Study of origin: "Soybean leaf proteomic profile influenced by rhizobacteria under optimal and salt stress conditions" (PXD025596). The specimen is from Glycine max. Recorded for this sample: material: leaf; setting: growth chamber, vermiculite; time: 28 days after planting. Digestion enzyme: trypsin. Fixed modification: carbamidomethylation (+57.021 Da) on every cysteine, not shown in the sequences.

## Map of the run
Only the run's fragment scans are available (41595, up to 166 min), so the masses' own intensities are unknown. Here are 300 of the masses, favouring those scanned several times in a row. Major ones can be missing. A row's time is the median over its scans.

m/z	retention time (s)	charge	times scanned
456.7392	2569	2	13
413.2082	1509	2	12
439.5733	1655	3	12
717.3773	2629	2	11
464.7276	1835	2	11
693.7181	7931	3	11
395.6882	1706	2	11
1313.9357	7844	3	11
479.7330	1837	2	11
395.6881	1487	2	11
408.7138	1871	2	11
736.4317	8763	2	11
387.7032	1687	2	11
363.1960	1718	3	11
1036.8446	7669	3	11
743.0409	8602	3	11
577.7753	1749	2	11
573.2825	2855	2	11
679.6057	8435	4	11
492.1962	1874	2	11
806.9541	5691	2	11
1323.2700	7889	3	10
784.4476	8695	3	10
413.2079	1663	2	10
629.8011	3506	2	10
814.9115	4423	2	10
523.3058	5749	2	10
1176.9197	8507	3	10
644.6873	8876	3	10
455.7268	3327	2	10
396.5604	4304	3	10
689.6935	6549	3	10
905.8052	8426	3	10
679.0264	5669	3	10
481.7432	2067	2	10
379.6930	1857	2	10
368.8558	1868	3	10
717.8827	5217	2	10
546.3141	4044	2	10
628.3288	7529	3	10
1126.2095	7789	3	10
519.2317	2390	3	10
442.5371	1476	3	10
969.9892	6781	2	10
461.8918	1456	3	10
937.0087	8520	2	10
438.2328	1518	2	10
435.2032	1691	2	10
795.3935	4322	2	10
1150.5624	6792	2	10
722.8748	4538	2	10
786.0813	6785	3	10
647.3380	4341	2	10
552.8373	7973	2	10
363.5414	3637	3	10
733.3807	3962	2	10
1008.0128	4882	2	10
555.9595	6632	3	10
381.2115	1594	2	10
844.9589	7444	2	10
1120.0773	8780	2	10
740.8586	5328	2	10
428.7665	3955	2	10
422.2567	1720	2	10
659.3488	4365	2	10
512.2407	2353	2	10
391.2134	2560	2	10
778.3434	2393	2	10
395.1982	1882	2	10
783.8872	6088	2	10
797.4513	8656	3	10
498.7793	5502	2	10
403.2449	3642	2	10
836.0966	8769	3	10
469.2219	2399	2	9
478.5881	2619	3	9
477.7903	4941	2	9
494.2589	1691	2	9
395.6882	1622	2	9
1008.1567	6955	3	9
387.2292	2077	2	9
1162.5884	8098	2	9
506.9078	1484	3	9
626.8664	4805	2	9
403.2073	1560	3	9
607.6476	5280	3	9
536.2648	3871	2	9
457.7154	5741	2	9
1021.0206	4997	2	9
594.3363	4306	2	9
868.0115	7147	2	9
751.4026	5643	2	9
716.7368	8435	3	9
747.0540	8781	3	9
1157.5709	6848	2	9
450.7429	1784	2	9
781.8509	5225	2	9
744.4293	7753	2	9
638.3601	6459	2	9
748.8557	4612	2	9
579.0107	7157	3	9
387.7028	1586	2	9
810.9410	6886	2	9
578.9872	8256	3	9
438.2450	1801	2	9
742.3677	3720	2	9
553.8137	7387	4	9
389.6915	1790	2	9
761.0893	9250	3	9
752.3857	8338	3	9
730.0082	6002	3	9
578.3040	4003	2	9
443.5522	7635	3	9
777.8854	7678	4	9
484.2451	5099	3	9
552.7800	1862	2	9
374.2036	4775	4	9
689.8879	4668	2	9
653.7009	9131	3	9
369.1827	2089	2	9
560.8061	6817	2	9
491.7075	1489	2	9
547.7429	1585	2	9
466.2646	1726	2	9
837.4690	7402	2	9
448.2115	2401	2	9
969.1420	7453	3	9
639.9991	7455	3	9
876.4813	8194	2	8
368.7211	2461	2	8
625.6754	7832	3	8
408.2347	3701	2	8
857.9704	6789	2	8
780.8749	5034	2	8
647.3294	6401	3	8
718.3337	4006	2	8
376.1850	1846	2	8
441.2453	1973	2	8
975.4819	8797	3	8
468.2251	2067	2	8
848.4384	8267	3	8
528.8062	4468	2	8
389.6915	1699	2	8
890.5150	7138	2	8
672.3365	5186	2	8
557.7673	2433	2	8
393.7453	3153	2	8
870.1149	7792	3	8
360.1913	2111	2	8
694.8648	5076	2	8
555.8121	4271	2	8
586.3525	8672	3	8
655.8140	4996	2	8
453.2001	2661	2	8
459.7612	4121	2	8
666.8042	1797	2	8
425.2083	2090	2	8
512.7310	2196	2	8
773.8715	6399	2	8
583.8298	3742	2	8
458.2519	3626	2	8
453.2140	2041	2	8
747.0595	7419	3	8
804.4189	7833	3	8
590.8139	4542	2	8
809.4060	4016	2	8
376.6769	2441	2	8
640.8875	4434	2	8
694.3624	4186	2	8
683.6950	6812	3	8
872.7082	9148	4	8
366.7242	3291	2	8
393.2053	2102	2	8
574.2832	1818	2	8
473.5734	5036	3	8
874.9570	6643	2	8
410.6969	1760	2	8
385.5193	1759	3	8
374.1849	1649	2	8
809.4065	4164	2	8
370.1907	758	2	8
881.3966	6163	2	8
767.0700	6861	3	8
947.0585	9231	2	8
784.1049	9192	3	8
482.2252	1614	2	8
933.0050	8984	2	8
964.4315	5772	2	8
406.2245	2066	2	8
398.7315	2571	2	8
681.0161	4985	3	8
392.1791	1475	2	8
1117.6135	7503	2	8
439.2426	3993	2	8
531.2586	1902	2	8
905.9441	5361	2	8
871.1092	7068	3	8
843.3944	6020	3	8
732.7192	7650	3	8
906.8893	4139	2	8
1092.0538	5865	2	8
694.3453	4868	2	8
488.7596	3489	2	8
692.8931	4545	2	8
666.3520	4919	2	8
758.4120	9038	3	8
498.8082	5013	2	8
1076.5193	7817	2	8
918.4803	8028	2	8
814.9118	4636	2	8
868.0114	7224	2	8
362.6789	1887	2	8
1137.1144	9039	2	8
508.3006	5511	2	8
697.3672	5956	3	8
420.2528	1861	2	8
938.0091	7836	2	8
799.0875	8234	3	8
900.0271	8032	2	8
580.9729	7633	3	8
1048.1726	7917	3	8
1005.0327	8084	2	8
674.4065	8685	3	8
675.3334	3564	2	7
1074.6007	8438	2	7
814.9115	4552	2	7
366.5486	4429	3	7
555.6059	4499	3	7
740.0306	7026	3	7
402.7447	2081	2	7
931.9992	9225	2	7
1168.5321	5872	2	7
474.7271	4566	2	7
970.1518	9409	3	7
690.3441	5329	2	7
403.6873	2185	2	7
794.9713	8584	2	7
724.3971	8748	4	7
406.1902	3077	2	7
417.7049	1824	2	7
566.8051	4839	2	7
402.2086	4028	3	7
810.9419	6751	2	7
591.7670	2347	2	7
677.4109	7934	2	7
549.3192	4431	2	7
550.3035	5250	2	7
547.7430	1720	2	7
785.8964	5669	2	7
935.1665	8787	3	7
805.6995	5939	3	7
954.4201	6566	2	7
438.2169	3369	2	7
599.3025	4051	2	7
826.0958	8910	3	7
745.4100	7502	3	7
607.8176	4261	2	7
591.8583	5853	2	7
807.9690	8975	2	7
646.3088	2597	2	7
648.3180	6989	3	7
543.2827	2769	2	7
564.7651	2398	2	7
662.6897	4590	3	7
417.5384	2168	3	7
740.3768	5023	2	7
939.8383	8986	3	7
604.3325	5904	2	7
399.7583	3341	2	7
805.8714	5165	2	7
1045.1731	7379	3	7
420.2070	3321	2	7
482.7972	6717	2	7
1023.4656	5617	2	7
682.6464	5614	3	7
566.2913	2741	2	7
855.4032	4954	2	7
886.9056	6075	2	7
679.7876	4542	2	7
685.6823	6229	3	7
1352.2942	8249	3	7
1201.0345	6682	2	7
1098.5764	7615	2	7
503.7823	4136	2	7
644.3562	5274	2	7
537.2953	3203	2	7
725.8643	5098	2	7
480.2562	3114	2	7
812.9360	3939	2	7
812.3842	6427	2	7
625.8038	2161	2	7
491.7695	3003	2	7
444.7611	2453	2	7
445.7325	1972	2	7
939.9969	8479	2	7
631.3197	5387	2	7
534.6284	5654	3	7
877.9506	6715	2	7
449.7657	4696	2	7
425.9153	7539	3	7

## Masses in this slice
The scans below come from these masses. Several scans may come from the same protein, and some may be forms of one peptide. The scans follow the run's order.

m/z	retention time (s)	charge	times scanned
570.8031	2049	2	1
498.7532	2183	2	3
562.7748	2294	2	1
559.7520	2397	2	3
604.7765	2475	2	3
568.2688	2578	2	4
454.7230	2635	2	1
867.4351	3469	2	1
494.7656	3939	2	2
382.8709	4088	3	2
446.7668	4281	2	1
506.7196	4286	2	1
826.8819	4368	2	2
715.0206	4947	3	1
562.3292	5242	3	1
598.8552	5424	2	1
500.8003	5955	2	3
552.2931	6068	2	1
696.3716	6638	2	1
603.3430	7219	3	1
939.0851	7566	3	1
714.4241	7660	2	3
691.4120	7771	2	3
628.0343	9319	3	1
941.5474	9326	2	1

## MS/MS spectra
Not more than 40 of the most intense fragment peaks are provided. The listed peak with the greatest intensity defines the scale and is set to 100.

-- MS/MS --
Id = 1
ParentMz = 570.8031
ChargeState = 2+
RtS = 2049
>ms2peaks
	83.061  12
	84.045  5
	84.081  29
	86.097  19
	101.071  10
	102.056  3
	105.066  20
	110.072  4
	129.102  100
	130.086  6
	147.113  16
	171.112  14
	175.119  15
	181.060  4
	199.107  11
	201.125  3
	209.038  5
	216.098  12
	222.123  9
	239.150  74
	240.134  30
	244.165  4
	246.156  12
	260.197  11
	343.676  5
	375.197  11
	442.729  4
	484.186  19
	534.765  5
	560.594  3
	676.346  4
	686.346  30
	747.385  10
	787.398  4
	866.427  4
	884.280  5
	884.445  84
Peptide candidates: {"QKPTPVDEAR": "very high"}
Assigned peaks: {"84.05": "imm(E-H2O)", "84.08": "imm(K-NH3)", "101.07": "a1", "102.06": "imm(E)", "171.11": "PT-CO internal", "175.12": "y1", "199.11": "PT internal", "239.15": "b2-H2O", "240.13": "b2-NH3", "246.16": "y2", "343.68": "y6²⁺", "375.20": "y3", "442.73": "y8²⁺", "686.35": "y6", "787.40": "y7", "866.43": "y8-H2O", "884.45": "y8"}

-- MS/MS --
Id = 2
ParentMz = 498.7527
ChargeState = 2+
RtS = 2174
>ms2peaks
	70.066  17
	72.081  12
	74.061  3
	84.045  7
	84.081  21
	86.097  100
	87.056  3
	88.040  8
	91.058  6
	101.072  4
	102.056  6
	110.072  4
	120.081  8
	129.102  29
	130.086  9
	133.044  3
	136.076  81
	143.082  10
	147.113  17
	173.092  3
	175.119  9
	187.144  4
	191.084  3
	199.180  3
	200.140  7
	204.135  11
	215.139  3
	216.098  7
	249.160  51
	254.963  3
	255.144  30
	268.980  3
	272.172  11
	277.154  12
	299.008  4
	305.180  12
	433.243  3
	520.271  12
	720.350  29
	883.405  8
Peptide candidates: {"LYAESQTGK": "very high"}
Assigned peaks: {"74.06": "imm(T)", "84.05": "imm(E-H2O)", "84.08": "imm(K-NH3)", "86.10": "imm(L/I)", "101.07": "imm(Q)", "102.06": "imm(E)", "129.10": "y1-H2O", "130.09": "y1-NH3", "136.08": "imm(Y)", "147.11": "y1", "204.14": "y2", "216.10": "SQ internal", "249.16": "a2", "277.15": "b2", "305.18": "y3", "433.24": "y4", "520.27": "y5", "720.35": "y7", "883.41": "y8"}

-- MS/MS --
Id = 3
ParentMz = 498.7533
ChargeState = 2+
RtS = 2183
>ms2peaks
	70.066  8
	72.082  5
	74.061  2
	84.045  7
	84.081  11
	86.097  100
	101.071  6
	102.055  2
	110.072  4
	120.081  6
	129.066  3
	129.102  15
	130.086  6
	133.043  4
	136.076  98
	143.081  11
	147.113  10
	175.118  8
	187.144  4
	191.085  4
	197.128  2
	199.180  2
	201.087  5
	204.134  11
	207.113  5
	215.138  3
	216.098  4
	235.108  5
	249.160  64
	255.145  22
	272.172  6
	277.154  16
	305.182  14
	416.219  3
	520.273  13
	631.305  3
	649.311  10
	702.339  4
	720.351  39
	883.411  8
Same precursor as scan 2 and at about the same time. Recurring here: scan 2's b2, y1, y2, y3, y5, y7 and y8.
Peptide candidates: {"LYAESQTGK": "very high"}
Assigned peaks: {"74.06": "imm(T)", "84.05": "imm(E-H2O)", "84.08": "imm(K-NH3)", "86.10": "imm(L/I)", "101.07": "imm(Q)", "102.06": "imm(E)", "129.10": "y1-H2O", "130.09": "y1-NH3", "136.08": "imm(Y)", "147.11": "y1", "201.09": "AE internal", "204.13": "y2", "207.11": "YA-CO internal", "216.10": "SQ internal", "235.11": "YA internal", "249.16": "a2", "277.15": "b2", "305.18": "y3", "520.27": "y5", "631.31": "y6-H2O", "649.31": "y6", "702.34": "y7-H2O", "720.35": "y7", "883.41": "y8"}

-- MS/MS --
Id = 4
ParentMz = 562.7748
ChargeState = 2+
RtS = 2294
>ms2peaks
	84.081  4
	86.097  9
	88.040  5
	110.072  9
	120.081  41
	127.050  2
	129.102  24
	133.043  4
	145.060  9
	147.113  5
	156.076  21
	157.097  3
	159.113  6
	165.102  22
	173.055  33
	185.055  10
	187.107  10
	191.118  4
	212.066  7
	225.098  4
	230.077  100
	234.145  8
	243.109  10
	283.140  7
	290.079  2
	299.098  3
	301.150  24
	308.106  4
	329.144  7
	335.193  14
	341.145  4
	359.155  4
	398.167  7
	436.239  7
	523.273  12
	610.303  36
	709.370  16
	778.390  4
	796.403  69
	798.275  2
Peptide candidates: {"DGGVSVSSTTSK": "very high"}
Assigned peaks: {"84.08": "imm(K-NH3)", "88.04": "a1", "129.10": "y1-H2O", "145.06": "a2", "147.11": "y1", "157.10": "GV internal", "159.11": "VS-CO internal", "173.06": "b2", "187.11": "VS internal", "212.07": "b3-H2O", "230.08": "b3", "234.15": "y2", "301.15": "a4", "329.14": "b4", "335.19": "y3", "398.17": "b5-H2O", "436.24": "y4", "523.27": "y5", "610.30": "y6", "709.37": "y7", "778.39": "y8-H2O", "796.40": "y8"}

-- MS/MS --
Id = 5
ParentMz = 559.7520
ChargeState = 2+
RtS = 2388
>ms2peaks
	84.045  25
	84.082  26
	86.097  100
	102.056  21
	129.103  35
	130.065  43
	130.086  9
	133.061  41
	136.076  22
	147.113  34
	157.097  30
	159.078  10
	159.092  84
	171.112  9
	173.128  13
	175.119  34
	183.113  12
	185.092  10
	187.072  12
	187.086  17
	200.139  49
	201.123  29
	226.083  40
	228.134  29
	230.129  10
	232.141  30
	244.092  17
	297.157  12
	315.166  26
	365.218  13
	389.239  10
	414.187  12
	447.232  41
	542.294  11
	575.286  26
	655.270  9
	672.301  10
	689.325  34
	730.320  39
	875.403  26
Peptide candidates: {"ENWNQSANR": "very high"}
Assigned peaks: {"84.05": "imm(E-H2O)", "102.06": "a1", "159.09": "imm(W)", "175.12": "y1", "226.08": "b2-H2O", "244.09": "b2", "447.23": "y4", "575.29": "y5", "672.30": "y6-NH3", "689.33": "y6", "875.40": "y7"}

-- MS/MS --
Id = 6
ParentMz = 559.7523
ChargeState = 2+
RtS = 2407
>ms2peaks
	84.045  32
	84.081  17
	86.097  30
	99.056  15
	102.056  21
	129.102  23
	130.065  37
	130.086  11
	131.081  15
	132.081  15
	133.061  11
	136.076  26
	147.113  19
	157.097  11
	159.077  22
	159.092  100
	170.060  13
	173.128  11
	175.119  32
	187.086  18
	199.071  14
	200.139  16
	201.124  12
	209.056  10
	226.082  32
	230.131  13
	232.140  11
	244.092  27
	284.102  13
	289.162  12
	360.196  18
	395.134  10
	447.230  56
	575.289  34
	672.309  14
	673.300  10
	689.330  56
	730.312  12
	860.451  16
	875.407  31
The same precursor as scan 5 and at about the same time. The peaks in common include scan 5's b2, y1, y4, y5, y6 and y7.
Peptide candidates: {"ENWNQSANR": "very high"}
Assigned peaks: {"84.05": "imm(E-H2O)", "102.06": "a1", "131.08": "SA-CO internal", "159.08": "SA internal", "159.09": "imm(W)", "175.12": "y1", "226.08": "b2-H2O", "244.09": "b2", "289.16": "y2", "360.20": "y3", "447.23": "y4", "575.29": "y5", "672.31": "y6-NH3", "689.33": "y6", "875.41": "y7"}

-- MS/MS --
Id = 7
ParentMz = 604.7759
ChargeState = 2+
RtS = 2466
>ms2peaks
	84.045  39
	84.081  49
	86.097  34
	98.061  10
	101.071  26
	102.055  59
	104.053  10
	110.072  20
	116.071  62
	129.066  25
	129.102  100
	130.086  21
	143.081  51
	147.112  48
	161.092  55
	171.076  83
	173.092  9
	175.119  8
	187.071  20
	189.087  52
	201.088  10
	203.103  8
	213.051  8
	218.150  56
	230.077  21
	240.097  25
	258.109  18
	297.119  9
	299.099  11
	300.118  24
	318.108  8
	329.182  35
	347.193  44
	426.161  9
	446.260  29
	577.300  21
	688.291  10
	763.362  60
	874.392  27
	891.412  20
Peptide candidates: {"STEQGEMVEAK": "very high"}
Assigned peaks: {"84.05": "imm(E-H2O)", "84.08": "imm(K-NH3)", "101.07": "imm(Q)", "102.06": "imm(E)", "104.05": "imm(M)", "129.10": "y1-H2O", "130.09": "y1-NH3", "147.11": "y1", "161.09": "a2", "171.08": "b2-H2O", "173.09": "EA-CO internal", "187.07": "GE internal", "189.09": "b2", "201.09": "EA internal", "218.15": "y2", "240.10": "EQ-H2O internal", "258.11": "EQ internal", "300.12": "b3-H2O", "318.11": "GEM internal", "329.18": "y3-H2O", "347.19": "y3", "446.26": "y4", "577.30": "y5", "763.36": "y7", "874.39": "y8-NH3", "891.41": "y8"}

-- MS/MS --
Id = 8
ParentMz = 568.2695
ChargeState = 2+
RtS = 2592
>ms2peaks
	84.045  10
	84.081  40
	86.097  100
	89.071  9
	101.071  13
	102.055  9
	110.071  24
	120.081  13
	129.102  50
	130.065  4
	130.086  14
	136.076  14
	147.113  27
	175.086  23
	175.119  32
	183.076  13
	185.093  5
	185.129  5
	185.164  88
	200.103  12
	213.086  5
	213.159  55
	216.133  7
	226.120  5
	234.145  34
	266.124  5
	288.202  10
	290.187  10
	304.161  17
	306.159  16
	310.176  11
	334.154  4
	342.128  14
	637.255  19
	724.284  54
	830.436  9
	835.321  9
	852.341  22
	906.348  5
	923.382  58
Peptide candidates: {"VLAQSGCNMR": "very high"}
Assigned peaks: {"84.05": "imm(Q-NH3)", "86.10": "imm(L/I)", "101.07": "imm(Q)", "175.12": "y1", "185.13": "LA internal", "185.16": "a2", "200.10": "AQ internal", "213.16": "b2", "306.16": "y2", "637.26": "y5", "724.28": "y6", "835.32": "y7-NH3", "852.34": "y7", "906.35": "y8-NH3", "923.38": "y8"}

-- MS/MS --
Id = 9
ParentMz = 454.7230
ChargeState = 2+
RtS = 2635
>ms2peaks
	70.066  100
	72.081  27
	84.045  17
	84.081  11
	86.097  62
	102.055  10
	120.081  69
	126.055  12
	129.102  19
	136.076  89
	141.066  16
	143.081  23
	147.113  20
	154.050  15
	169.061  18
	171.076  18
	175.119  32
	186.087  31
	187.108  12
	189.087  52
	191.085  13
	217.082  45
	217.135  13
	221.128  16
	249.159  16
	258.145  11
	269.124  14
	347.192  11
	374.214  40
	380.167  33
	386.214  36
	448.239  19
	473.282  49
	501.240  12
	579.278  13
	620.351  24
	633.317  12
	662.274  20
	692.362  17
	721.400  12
Peptide candidates: {"SELMTAEK": "very high"}
Assigned peaks: {"84.05": "imm(E-H2O)", "84.08": "imm(K-NH3)", "86.10": "imm(L/I)", "102.06": "imm(E)", "129.10": "y1-H2O", "147.11": "y1", "189.09": "a2", "217.08": "b2", "258.15": "y2-H2O", "347.19": "y3", "448.24": "y4", "579.28": "y5", "692.36": "y6"}
Likely also present: ANTFVAQR [z=2] - y1 175.12, b2 186.09, y3 374.21, y4 473.28, y5 620.35, y6 721.40

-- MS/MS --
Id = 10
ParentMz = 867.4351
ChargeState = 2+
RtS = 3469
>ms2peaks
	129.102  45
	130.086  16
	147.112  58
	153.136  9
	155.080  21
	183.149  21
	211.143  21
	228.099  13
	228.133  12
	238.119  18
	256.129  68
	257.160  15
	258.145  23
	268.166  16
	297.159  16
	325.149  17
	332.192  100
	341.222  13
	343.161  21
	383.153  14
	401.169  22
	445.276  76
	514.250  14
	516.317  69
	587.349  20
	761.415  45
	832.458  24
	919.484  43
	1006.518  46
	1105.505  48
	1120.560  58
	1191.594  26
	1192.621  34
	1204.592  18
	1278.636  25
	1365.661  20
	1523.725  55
Peptide candidates: {"LPGTSSANSSASSAALGQK": "very high"}
Assigned peaks: {"129.10": "y1-H2O", "130.09": "y1-NH3", "147.11": "y1", "155.08": "PG internal", "183.15": "a2", "211.14": "b2", "238.12": "PGT-H2O internal", "256.13": "PGT internal", "257.16": "y2-H2O", "258.15": "y2-NH3", "268.17": "b3", "332.19": "y3", "343.16": "PGTS internal", "445.28": "y4", "516.32": "y5", "587.35": "y6", "761.42": "y8", "832.46": "y9", "919.48": "y10", "1006.52": "y11", "1120.56": "y12", "1191.59": "y13", "1278.64": "y14", "1365.66": "y15", "1523.73": "y17"}

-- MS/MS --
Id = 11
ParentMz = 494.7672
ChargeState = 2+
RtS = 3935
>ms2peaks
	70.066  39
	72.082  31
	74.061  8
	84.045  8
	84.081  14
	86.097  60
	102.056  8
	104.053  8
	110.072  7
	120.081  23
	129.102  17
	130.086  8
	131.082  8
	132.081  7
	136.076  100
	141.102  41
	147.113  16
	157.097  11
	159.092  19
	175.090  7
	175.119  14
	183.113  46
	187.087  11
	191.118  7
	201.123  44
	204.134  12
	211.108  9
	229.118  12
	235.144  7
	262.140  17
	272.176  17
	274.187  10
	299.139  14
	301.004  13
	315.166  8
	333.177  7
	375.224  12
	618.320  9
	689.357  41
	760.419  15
Peptide candidates: {"EVGTNLLDK": "moderate"}
Assigned peaks: {"72.08": "imm(V)", "74.06": "imm(T)", "84.05": "imm(E-H2O)", "84.08": "imm(K-NH3)", "86.10": "imm(L/I)", "102.06": "a1", "129.10": "y1-H2O", "130.09": "y1-NH3", "147.11": "y1", "201.12": "a2", "211.11": "b2-H2O", "229.12": "b2", "262.14": "y2", "375.22": "y3", "760.42": "y7"}

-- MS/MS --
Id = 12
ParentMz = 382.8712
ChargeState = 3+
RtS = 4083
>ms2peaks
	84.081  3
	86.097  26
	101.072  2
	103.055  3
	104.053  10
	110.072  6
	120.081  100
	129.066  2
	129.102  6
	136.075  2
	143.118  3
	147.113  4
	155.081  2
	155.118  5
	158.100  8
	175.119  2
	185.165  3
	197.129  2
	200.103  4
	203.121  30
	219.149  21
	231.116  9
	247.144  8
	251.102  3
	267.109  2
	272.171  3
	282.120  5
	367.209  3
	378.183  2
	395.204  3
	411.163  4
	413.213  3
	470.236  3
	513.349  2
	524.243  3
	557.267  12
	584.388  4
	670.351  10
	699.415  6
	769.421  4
Peptide candidates: {"FVMVISGHEK": "very high"}
Assigned peaks: {"84.08": "imm(K-NH3)", "86.10": "imm(L/I)", "104.05": "imm(M)", "110.07": "imm(H)", "120.08": "imm(F)", "129.10": "y1-H2O", "147.11": "y1", "203.12": "VM-CO internal", "219.15": "a2", "231.12": "VM internal", "247.14": "b2", "267.11": "HE internal", "282.12": "SGH internal", "378.18": "b3", "395.20": "y3-H2O", "411.16": "SGHE internal", "413.21": "y3", "470.24": "y4", "557.27": "y5", "670.35": "y6", "769.42": "y7"}

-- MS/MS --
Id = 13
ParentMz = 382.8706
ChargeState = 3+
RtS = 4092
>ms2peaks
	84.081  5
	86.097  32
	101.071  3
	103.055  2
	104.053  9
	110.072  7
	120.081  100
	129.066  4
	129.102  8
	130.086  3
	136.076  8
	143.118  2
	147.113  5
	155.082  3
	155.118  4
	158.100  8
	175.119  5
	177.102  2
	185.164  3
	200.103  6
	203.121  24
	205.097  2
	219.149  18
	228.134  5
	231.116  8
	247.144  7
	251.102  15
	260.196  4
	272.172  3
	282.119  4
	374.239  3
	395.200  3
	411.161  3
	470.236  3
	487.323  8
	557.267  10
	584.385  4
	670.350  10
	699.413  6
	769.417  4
The same precursor as scan 12 and at about the same time. The peaks in common include scan 12's b2, y1, y4, y5, y6 and y7.
Peptide candidates: {"FVMVISGHEK": "very high"}
Assigned peaks: {"84.08": "imm(K-NH3)", "86.10": "imm(L/I)", "104.05": "imm(M)", "110.07": "imm(H)", "120.08": "imm(F)", "129.10": "y1-H2O", "130.09": "y1-NH3", "147.11": "y1", "203.12": "VM-CO internal", "219.15": "a2", "231.12": "VM internal", "247.14": "b2", "282.12": "SGH internal", "395.20": "y3-H2O", "411.16": "SGHE internal", "470.24": "y4", "557.27": "y5", "670.35": "y6", "769.42": "y7"}

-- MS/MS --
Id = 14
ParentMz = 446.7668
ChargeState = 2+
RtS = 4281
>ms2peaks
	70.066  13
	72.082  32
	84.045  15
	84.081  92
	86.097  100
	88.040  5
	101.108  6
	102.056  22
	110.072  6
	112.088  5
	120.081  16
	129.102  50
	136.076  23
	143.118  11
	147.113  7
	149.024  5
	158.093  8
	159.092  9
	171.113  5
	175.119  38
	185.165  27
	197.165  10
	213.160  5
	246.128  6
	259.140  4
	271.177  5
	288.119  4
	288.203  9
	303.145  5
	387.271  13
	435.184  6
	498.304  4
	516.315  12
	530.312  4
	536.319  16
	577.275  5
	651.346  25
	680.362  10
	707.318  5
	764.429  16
Peptide candidates: {"KLDFLTR": "high"}
Assigned peaks: {"84.08": "imm(K-NH3)", "86.10": "imm(L/I)", "88.04": "imm(D)", "101.11": "a1", "112.09": "imm(R-NH3)", "120.08": "imm(F)", "158.09": "y1-NH3", "175.12": "y1", "259.14": "y2-NH3", "536.32": "y4", "651.35": "y5", "764.43": "y6"}

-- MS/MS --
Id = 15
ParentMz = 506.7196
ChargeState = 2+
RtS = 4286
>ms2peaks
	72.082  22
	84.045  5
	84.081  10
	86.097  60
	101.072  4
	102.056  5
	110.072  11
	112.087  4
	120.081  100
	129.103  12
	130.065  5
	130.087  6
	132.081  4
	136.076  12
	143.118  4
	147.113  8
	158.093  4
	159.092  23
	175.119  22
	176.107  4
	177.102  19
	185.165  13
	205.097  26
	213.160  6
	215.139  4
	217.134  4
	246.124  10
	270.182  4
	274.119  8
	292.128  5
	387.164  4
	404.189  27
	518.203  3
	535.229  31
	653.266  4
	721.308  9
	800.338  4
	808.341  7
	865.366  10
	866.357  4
Peptide candidates: {"FGSWMGGDR": "very high"}
Assigned peaks: {"112.09": "imm(R-NH3)", "120.08": "imm(F)", "158.09": "y1-NH3", "159.09": "imm(W)", "175.12": "y1", "177.10": "a2", "205.10": "b2", "274.12": "b3-H2O", "292.13": "b3", "387.16": "y4-NH3", "404.19": "y4", "518.20": "y5-NH3", "535.23": "y5", "721.31": "y6", "808.34": "y7", "865.37": "y8"}

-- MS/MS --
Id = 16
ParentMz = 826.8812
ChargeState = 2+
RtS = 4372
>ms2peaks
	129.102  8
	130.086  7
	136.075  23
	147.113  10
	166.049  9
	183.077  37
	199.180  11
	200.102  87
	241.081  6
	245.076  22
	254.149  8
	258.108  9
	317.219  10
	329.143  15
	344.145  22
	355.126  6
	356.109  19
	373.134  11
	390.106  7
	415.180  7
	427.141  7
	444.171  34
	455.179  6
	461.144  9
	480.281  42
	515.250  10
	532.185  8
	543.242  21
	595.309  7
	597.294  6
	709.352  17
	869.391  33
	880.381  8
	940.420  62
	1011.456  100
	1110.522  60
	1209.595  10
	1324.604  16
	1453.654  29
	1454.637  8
Peptide candidates: {"AQEDVVAACNDYGIK": "very high"}
Assigned peaks: {"129.10": "y1-H2O", "130.09": "y1-NH3", "136.08": "imm(Y)", "147.11": "y1", "183.08": "b2-NH3", "200.10": "b2", "245.08": "ED internal", "258.11": "QE internal", "317.22": "y3", "329.14": "b3", "344.15": "EDV internal", "355.13": "QED-H2O internal", "373.13": "QED internal", "390.11": "CND internal", "427.14": "b4-NH3", "444.17": "b4", "461.14": "ACND internal", "480.28": "y4", "515.25": "a5", "543.24": "b5", "595.31": "y5", "709.35": "y6", "869.39": "y7", "940.42": "y8", "1011.46": "y9", "1110.52": "y10", "1209.60": "y11", "1324.60": "y12", "1453.65": "y13"}

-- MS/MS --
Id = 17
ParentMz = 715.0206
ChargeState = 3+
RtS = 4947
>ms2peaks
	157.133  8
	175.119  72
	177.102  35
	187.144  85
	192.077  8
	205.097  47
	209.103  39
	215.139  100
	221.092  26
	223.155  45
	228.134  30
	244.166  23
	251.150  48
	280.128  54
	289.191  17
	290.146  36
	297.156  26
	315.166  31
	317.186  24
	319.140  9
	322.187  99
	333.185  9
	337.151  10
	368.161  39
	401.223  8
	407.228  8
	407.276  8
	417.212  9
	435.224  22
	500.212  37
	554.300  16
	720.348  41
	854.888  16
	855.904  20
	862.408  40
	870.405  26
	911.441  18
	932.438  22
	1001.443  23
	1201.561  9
Peptide candidates: {"IAHLLDYNDRPDLSTEDR": "high"}
Assigned peaks: {"157.13": "a2", "175.12": "y1", "290.15": "y2", "322.19": "b3", "720.35": "y6", "854.89": "y14²⁺", "911.44": "y15²⁺", "932.44": "y8"}
Likely also present: INSIMGYENYPK [z=2] - b2 228.13, y2 244.17, b3 315.17, y3 407.23, y7 870.41, y8 1001.44, y10 1201.56

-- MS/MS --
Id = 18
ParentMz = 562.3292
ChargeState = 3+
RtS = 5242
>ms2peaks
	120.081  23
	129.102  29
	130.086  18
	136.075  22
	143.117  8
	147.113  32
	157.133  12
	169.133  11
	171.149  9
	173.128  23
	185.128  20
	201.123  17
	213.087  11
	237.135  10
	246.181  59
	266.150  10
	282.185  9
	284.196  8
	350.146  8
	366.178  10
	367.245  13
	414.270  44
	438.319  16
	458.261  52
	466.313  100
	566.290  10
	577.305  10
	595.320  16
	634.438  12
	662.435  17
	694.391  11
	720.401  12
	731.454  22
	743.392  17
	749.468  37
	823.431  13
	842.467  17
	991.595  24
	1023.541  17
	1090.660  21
Peptide candidates: {"RPLVPVSIEVHPDVK": "very high"}
Assigned peaks: {"129.10": "y1-H2O", "130.09": "y1-NH3", "147.11": "y1", "173.13": "SI-CO internal", "201.12": "SI internal", "213.09": "PD internal", "237.14": "b2-NH3", "246.18": "y2", "282.19": "b5²⁺", "350.15": "HPD internal", "366.18": "EVH internal", "367.25": "b3", "438.32": "a4", "458.26": "y4", "466.31": "b4", "577.31": "y5-H2O", "595.32": "y5", "634.44": "a6", "662.44": "b6", "694.39": "y6", "720.40": "b13²⁺", "731.45": "b7-H2O", "749.47": "b7", "823.43": "y7", "991.60": "b9", "1023.54": "y9", "1090.66": "b10"}

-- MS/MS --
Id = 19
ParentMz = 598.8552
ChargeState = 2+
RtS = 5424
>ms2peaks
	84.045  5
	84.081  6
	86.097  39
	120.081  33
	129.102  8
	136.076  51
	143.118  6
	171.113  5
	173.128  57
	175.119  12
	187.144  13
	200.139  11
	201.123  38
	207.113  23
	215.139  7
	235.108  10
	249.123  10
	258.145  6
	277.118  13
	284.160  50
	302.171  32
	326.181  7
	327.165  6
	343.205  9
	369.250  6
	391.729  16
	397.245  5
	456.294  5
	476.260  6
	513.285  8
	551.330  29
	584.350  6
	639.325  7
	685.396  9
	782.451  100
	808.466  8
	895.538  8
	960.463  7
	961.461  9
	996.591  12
Peptide candidates: {"SLTLPTQLPAR": "very high"}
Assigned peaks: {"84.05": "imm(Q-NH3)", "86.10": "imm(L/I)", "173.13": "a2", "175.12": "y1", "187.14": "LT-CO internal", "201.12": "b2", "215.14": "LT internal", "284.16": "b3-H2O", "302.17": "b3", "326.18": "y3-NH3", "327.17": "PTQ internal", "343.21": "y3", "391.73": "y7²⁺", "397.25": "b4-H2O", "456.29": "y4", "584.35": "y5", "685.40": "y6", "782.45": "y7", "895.54": "y8", "996.59": "y9"}

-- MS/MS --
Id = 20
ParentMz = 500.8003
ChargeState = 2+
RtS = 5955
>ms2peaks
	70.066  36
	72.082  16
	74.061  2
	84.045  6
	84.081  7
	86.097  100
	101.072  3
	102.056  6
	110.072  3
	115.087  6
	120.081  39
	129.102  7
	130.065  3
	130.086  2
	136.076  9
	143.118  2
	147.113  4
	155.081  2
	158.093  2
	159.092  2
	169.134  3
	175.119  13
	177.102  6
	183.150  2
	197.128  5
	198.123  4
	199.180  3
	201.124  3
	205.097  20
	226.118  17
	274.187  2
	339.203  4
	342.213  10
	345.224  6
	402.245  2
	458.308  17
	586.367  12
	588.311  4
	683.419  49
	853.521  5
Peptide candidates: {"FGLPQIAVR": "very high"}
Assigned peaks: {"70.07": "imm(P)", "72.08": "imm(V)", "84.05": "imm(Q-NH3)", "86.10": "imm(L/I)", "101.07": "imm(Q)", "120.08": "imm(F)", "158.09": "y1-NH3", "175.12": "y1", "177.10": "a2", "198.12": "PQ-CO internal", "205.10": "b2", "226.12": "PQ internal", "274.19": "y2", "339.20": "LPQ internal", "342.21": "y6²⁺", "345.22": "y3", "458.31": "y4", "586.37": "y5", "683.42": "y6", "853.52": "y8"}

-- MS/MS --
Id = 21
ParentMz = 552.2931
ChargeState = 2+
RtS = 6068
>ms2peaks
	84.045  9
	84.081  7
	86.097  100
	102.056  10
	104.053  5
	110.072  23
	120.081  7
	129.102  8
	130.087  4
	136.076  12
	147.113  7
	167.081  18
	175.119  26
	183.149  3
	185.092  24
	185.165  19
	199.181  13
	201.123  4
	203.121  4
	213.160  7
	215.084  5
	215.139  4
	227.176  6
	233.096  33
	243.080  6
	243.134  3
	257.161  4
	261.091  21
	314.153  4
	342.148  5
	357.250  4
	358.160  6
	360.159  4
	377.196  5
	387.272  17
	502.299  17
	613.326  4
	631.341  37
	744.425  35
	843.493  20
Peptide candidates: {"EMVIEDLVR": "very high"}
Assigned peaks: {"84.05": "imm(E-H2O)", "86.10": "imm(L/I)", "102.06": "a1", "104.05": "imm(M)", "175.12": "y1", "185.17": "VI-CO internal", "213.16": "VI internal", "215.14": "IE-CO internal", "233.10": "a2", "243.08": "b2-H2O", "243.13": "IE internal", "257.16": "y2-NH3", "261.09": "b2", "342.15": "b3-H2O", "358.16": "IED internal", "360.16": "b3", "387.27": "y3", "502.30": "y4", "613.33": "y5-H2O", "631.34": "y5", "744.43": "y6", "843.49": "y7"}

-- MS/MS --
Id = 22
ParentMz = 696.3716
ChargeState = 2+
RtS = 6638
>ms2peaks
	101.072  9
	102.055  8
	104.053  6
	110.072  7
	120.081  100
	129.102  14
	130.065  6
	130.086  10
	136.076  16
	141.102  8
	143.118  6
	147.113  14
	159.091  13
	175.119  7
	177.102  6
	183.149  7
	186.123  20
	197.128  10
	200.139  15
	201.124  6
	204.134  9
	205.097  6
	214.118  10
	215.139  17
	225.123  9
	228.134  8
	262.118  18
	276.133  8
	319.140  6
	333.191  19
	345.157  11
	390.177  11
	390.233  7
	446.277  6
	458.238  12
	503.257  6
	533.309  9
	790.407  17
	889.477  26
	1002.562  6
Peptide candidates: {"AGFNIVEQSLWK": "very high"}
Assigned peaks: {"101.07": "a2", "102.06": "imm(E)", "120.08": "imm(F)", "129.10": "y1-H2O", "130.09": "y1-NH3", "147.11": "y1", "159.09": "imm(W)", "177.10": "GF-CO internal", "200.14": "NI-CO internal", "201.12": "SL internal", "205.10": "GF internal", "228.13": "NI internal", "262.12": "FN internal", "276.13": "b3", "319.14": "GFN internal", "333.19": "y2", "390.18": "b4", "446.28": "y3", "503.26": "b5", "533.31": "y4", "790.41": "y6", "889.48": "y7", "1002.56": "y8"}

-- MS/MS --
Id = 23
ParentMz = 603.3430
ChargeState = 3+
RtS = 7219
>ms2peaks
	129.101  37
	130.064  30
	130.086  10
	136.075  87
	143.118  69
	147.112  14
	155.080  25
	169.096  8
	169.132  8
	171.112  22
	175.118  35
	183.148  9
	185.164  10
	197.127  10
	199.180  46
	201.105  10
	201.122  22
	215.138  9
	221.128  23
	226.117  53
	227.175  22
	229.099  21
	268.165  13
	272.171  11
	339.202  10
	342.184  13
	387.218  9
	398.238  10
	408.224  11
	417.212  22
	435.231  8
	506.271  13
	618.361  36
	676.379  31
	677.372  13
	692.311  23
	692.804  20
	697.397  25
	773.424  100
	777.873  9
Peptide candidates: {"LLEPMLPQLPGIAPYR": "high"}
Assigned peaks: {"136.08": "imm(Y)", "175.12": "y1", "199.18": "a2", "227.18": "b2", "268.17": "LPG internal", "339.20": "LPQ internal", "342.18": "PML internal", "387.22": "y7²⁺", "435.23": "y3", "506.27": "y4", "676.38": "y6", "697.40": "b6", "773.42": "y7"}

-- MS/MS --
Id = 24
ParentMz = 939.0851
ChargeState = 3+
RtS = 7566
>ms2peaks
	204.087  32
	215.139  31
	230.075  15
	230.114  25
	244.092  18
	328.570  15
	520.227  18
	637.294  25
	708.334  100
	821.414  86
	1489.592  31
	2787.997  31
Peptide candidates: {"HAEALDAITQYLDMGTYSEWDEEK": "low"}
Assigned peaks: {"215.14": "IT internal", "230.11": "TQ internal", "520.23": "y4", "637.29": "b6", "708.33": "b7", "821.41": "b8", "1489.59": "y12"}

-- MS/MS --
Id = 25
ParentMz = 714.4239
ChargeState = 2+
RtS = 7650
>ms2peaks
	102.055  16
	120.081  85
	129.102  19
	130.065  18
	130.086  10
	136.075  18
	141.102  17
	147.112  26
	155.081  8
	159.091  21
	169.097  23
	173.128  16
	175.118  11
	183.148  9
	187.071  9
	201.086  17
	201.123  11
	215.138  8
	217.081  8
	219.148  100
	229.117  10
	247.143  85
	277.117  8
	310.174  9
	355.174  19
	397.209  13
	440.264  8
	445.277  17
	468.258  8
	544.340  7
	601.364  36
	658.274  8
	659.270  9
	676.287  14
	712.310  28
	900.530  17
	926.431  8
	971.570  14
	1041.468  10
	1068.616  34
Peptide candidates: {"FVLPAWLGVGAGLK": "very high"}
Assigned peaks: {"120.08": "imm(F)", "129.10": "y1-H2O", "130.09": "y1-NH3", "141.10": "PA-CO internal", "147.11": "y1", "159.09": "imm(W)", "169.10": "PA internal", "219.15": "a2", "247.14": "b2", "355.17": "PAW internal", "445.28": "y5", "468.26": "LPAW internal", "544.34": "y6", "601.36": "y7", "900.53": "y9", "971.57": "y10", "1068.62": "y11"}
Likely also present: QAFEEAIAELDTLGEESYK [z=3] - y2 310.17, y3 397.21, b6 676.29, y6 712.31, y9 1041.47

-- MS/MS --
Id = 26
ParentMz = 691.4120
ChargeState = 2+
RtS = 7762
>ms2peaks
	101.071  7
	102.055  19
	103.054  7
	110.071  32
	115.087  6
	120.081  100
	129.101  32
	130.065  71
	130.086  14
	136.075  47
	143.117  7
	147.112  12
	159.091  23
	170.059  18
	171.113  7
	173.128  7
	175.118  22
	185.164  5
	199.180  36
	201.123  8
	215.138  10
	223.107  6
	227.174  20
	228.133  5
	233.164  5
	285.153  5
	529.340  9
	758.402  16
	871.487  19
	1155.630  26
Peptide candidates: {"LLGNLLNDILQR": "high"}
Assigned peaks: {"101.07": "imm(Q)", "175.12": "y1", "199.18": "a2", "227.17": "b2", "285.15": "LGN internal", "529.34": "y4", "758.40": "y6", "871.49": "y7", "1155.63": "y10"}

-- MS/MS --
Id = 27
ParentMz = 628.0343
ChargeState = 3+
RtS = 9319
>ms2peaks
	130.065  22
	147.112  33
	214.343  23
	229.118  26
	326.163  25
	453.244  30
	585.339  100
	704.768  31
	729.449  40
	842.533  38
Peptide candidates: {"LPFLNPLNMLQVEILK": "low", "LPFLNPINMLQVEILK": "very low"}
Mass alone cannot separate the I and L versions.
Assigned peaks (best match): {"147.11": "y1", "229.12": "VE internal", "585.34": "b5", "729.45": "y6", "842.53": "y7"}

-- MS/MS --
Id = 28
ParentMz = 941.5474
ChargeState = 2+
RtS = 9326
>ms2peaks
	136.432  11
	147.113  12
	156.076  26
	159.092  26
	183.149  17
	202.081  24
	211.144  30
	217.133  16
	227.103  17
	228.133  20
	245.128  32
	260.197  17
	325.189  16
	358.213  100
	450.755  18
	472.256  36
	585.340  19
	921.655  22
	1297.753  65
Peptide candidates: {"LPFLNPLNMLQVEILK": "low", "LPFLNPINMLQVEILK": "very low"}
Mass alone cannot separate the I and L versions.
Assigned peaks (best match): {"147.11": "y1", "183.15": "a2", "211.14": "b2", "217.13": "PF-CO internal", "228.13": "LN internal", "245.13": "PF internal", "260.20": "y2", "325.19": "LNP internal", "358.21": "b3", "472.26": "PFLN internal", "585.34": "b5", "1297.75": "y11"}

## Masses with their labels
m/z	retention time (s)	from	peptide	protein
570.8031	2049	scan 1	QKPTPVDEAR	PEPC17
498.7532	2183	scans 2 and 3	LYAESQTGK	PEPC17
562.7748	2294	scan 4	DGGVSVSSTTSK	PEPC17
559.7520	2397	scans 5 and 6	ENWNQSANR	PEPC17
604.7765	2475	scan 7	STEQGEMVEAK	PEPC17
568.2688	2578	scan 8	VLAQSGCNMR	PEPC17
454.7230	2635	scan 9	SELMTAEK	PEPC17
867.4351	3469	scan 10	LPGTSSANSSASSAALGQK	PEPC17
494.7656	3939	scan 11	EVGTNLLDK (uncertain)	PEPC17, if the peptide is right
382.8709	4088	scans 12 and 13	FVMVISGHEK	PEPC17
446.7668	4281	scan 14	KLDFLTR	PEPC17
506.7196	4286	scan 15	FGSWMGGDR	PEPC17
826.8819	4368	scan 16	AQEDVVAACNDYGIK	PEPC17
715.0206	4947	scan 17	IAHLLDYNDRPDLSTEDR	PEPC17
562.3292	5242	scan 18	RPLVPVSIEVHPDVK	PEPC17
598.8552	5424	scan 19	SLTLPTQLPAR	PEPC17
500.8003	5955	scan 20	FGLPQIAVR	PEPC17
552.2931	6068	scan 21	EMVIEDLVR	PEPC17
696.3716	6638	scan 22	AGFNIVEQSLWK	PEPC17
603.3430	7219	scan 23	LLEPMLPQLPGIAPYR	PEPC17
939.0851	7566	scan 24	HAEALDAITQYLDMGTYSEWDEEK (uncertain)	PEPC17, if the peptide is right
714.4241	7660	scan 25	FVLPAWLGVGAGLK	PEPC17
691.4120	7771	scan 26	LLGNLLNDILQR	PEPC17
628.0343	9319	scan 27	LPFLNPLNMLQVEILK (I or L uncertain)	PEPC17
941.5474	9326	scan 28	LPFLNPLNMLQVEILK (I or L uncertain)	PEPC17

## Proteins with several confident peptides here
- Scans 1, 2, 3, 4, 5, 6, 7, 8, 9, 10, 12, 13, 14, 15, 16, 17, 18, 19, 20, 21, 22, 23, 25, 26, 27 and 28: 22 peptides of phosphoenolpyruvate carboxylase (PEPC17, I1LCU6). These scans cover residues 23-34, 49-58, 170-196, 210-231, 261-269, 332-351, 382-393, 401-419, 421-429, 435-450, 564-570, 576-590, 713-727, 763-782, 880-893, 954-971 and 987-1002 of its 1032 residues. Scans 11 and 24 may belong here too.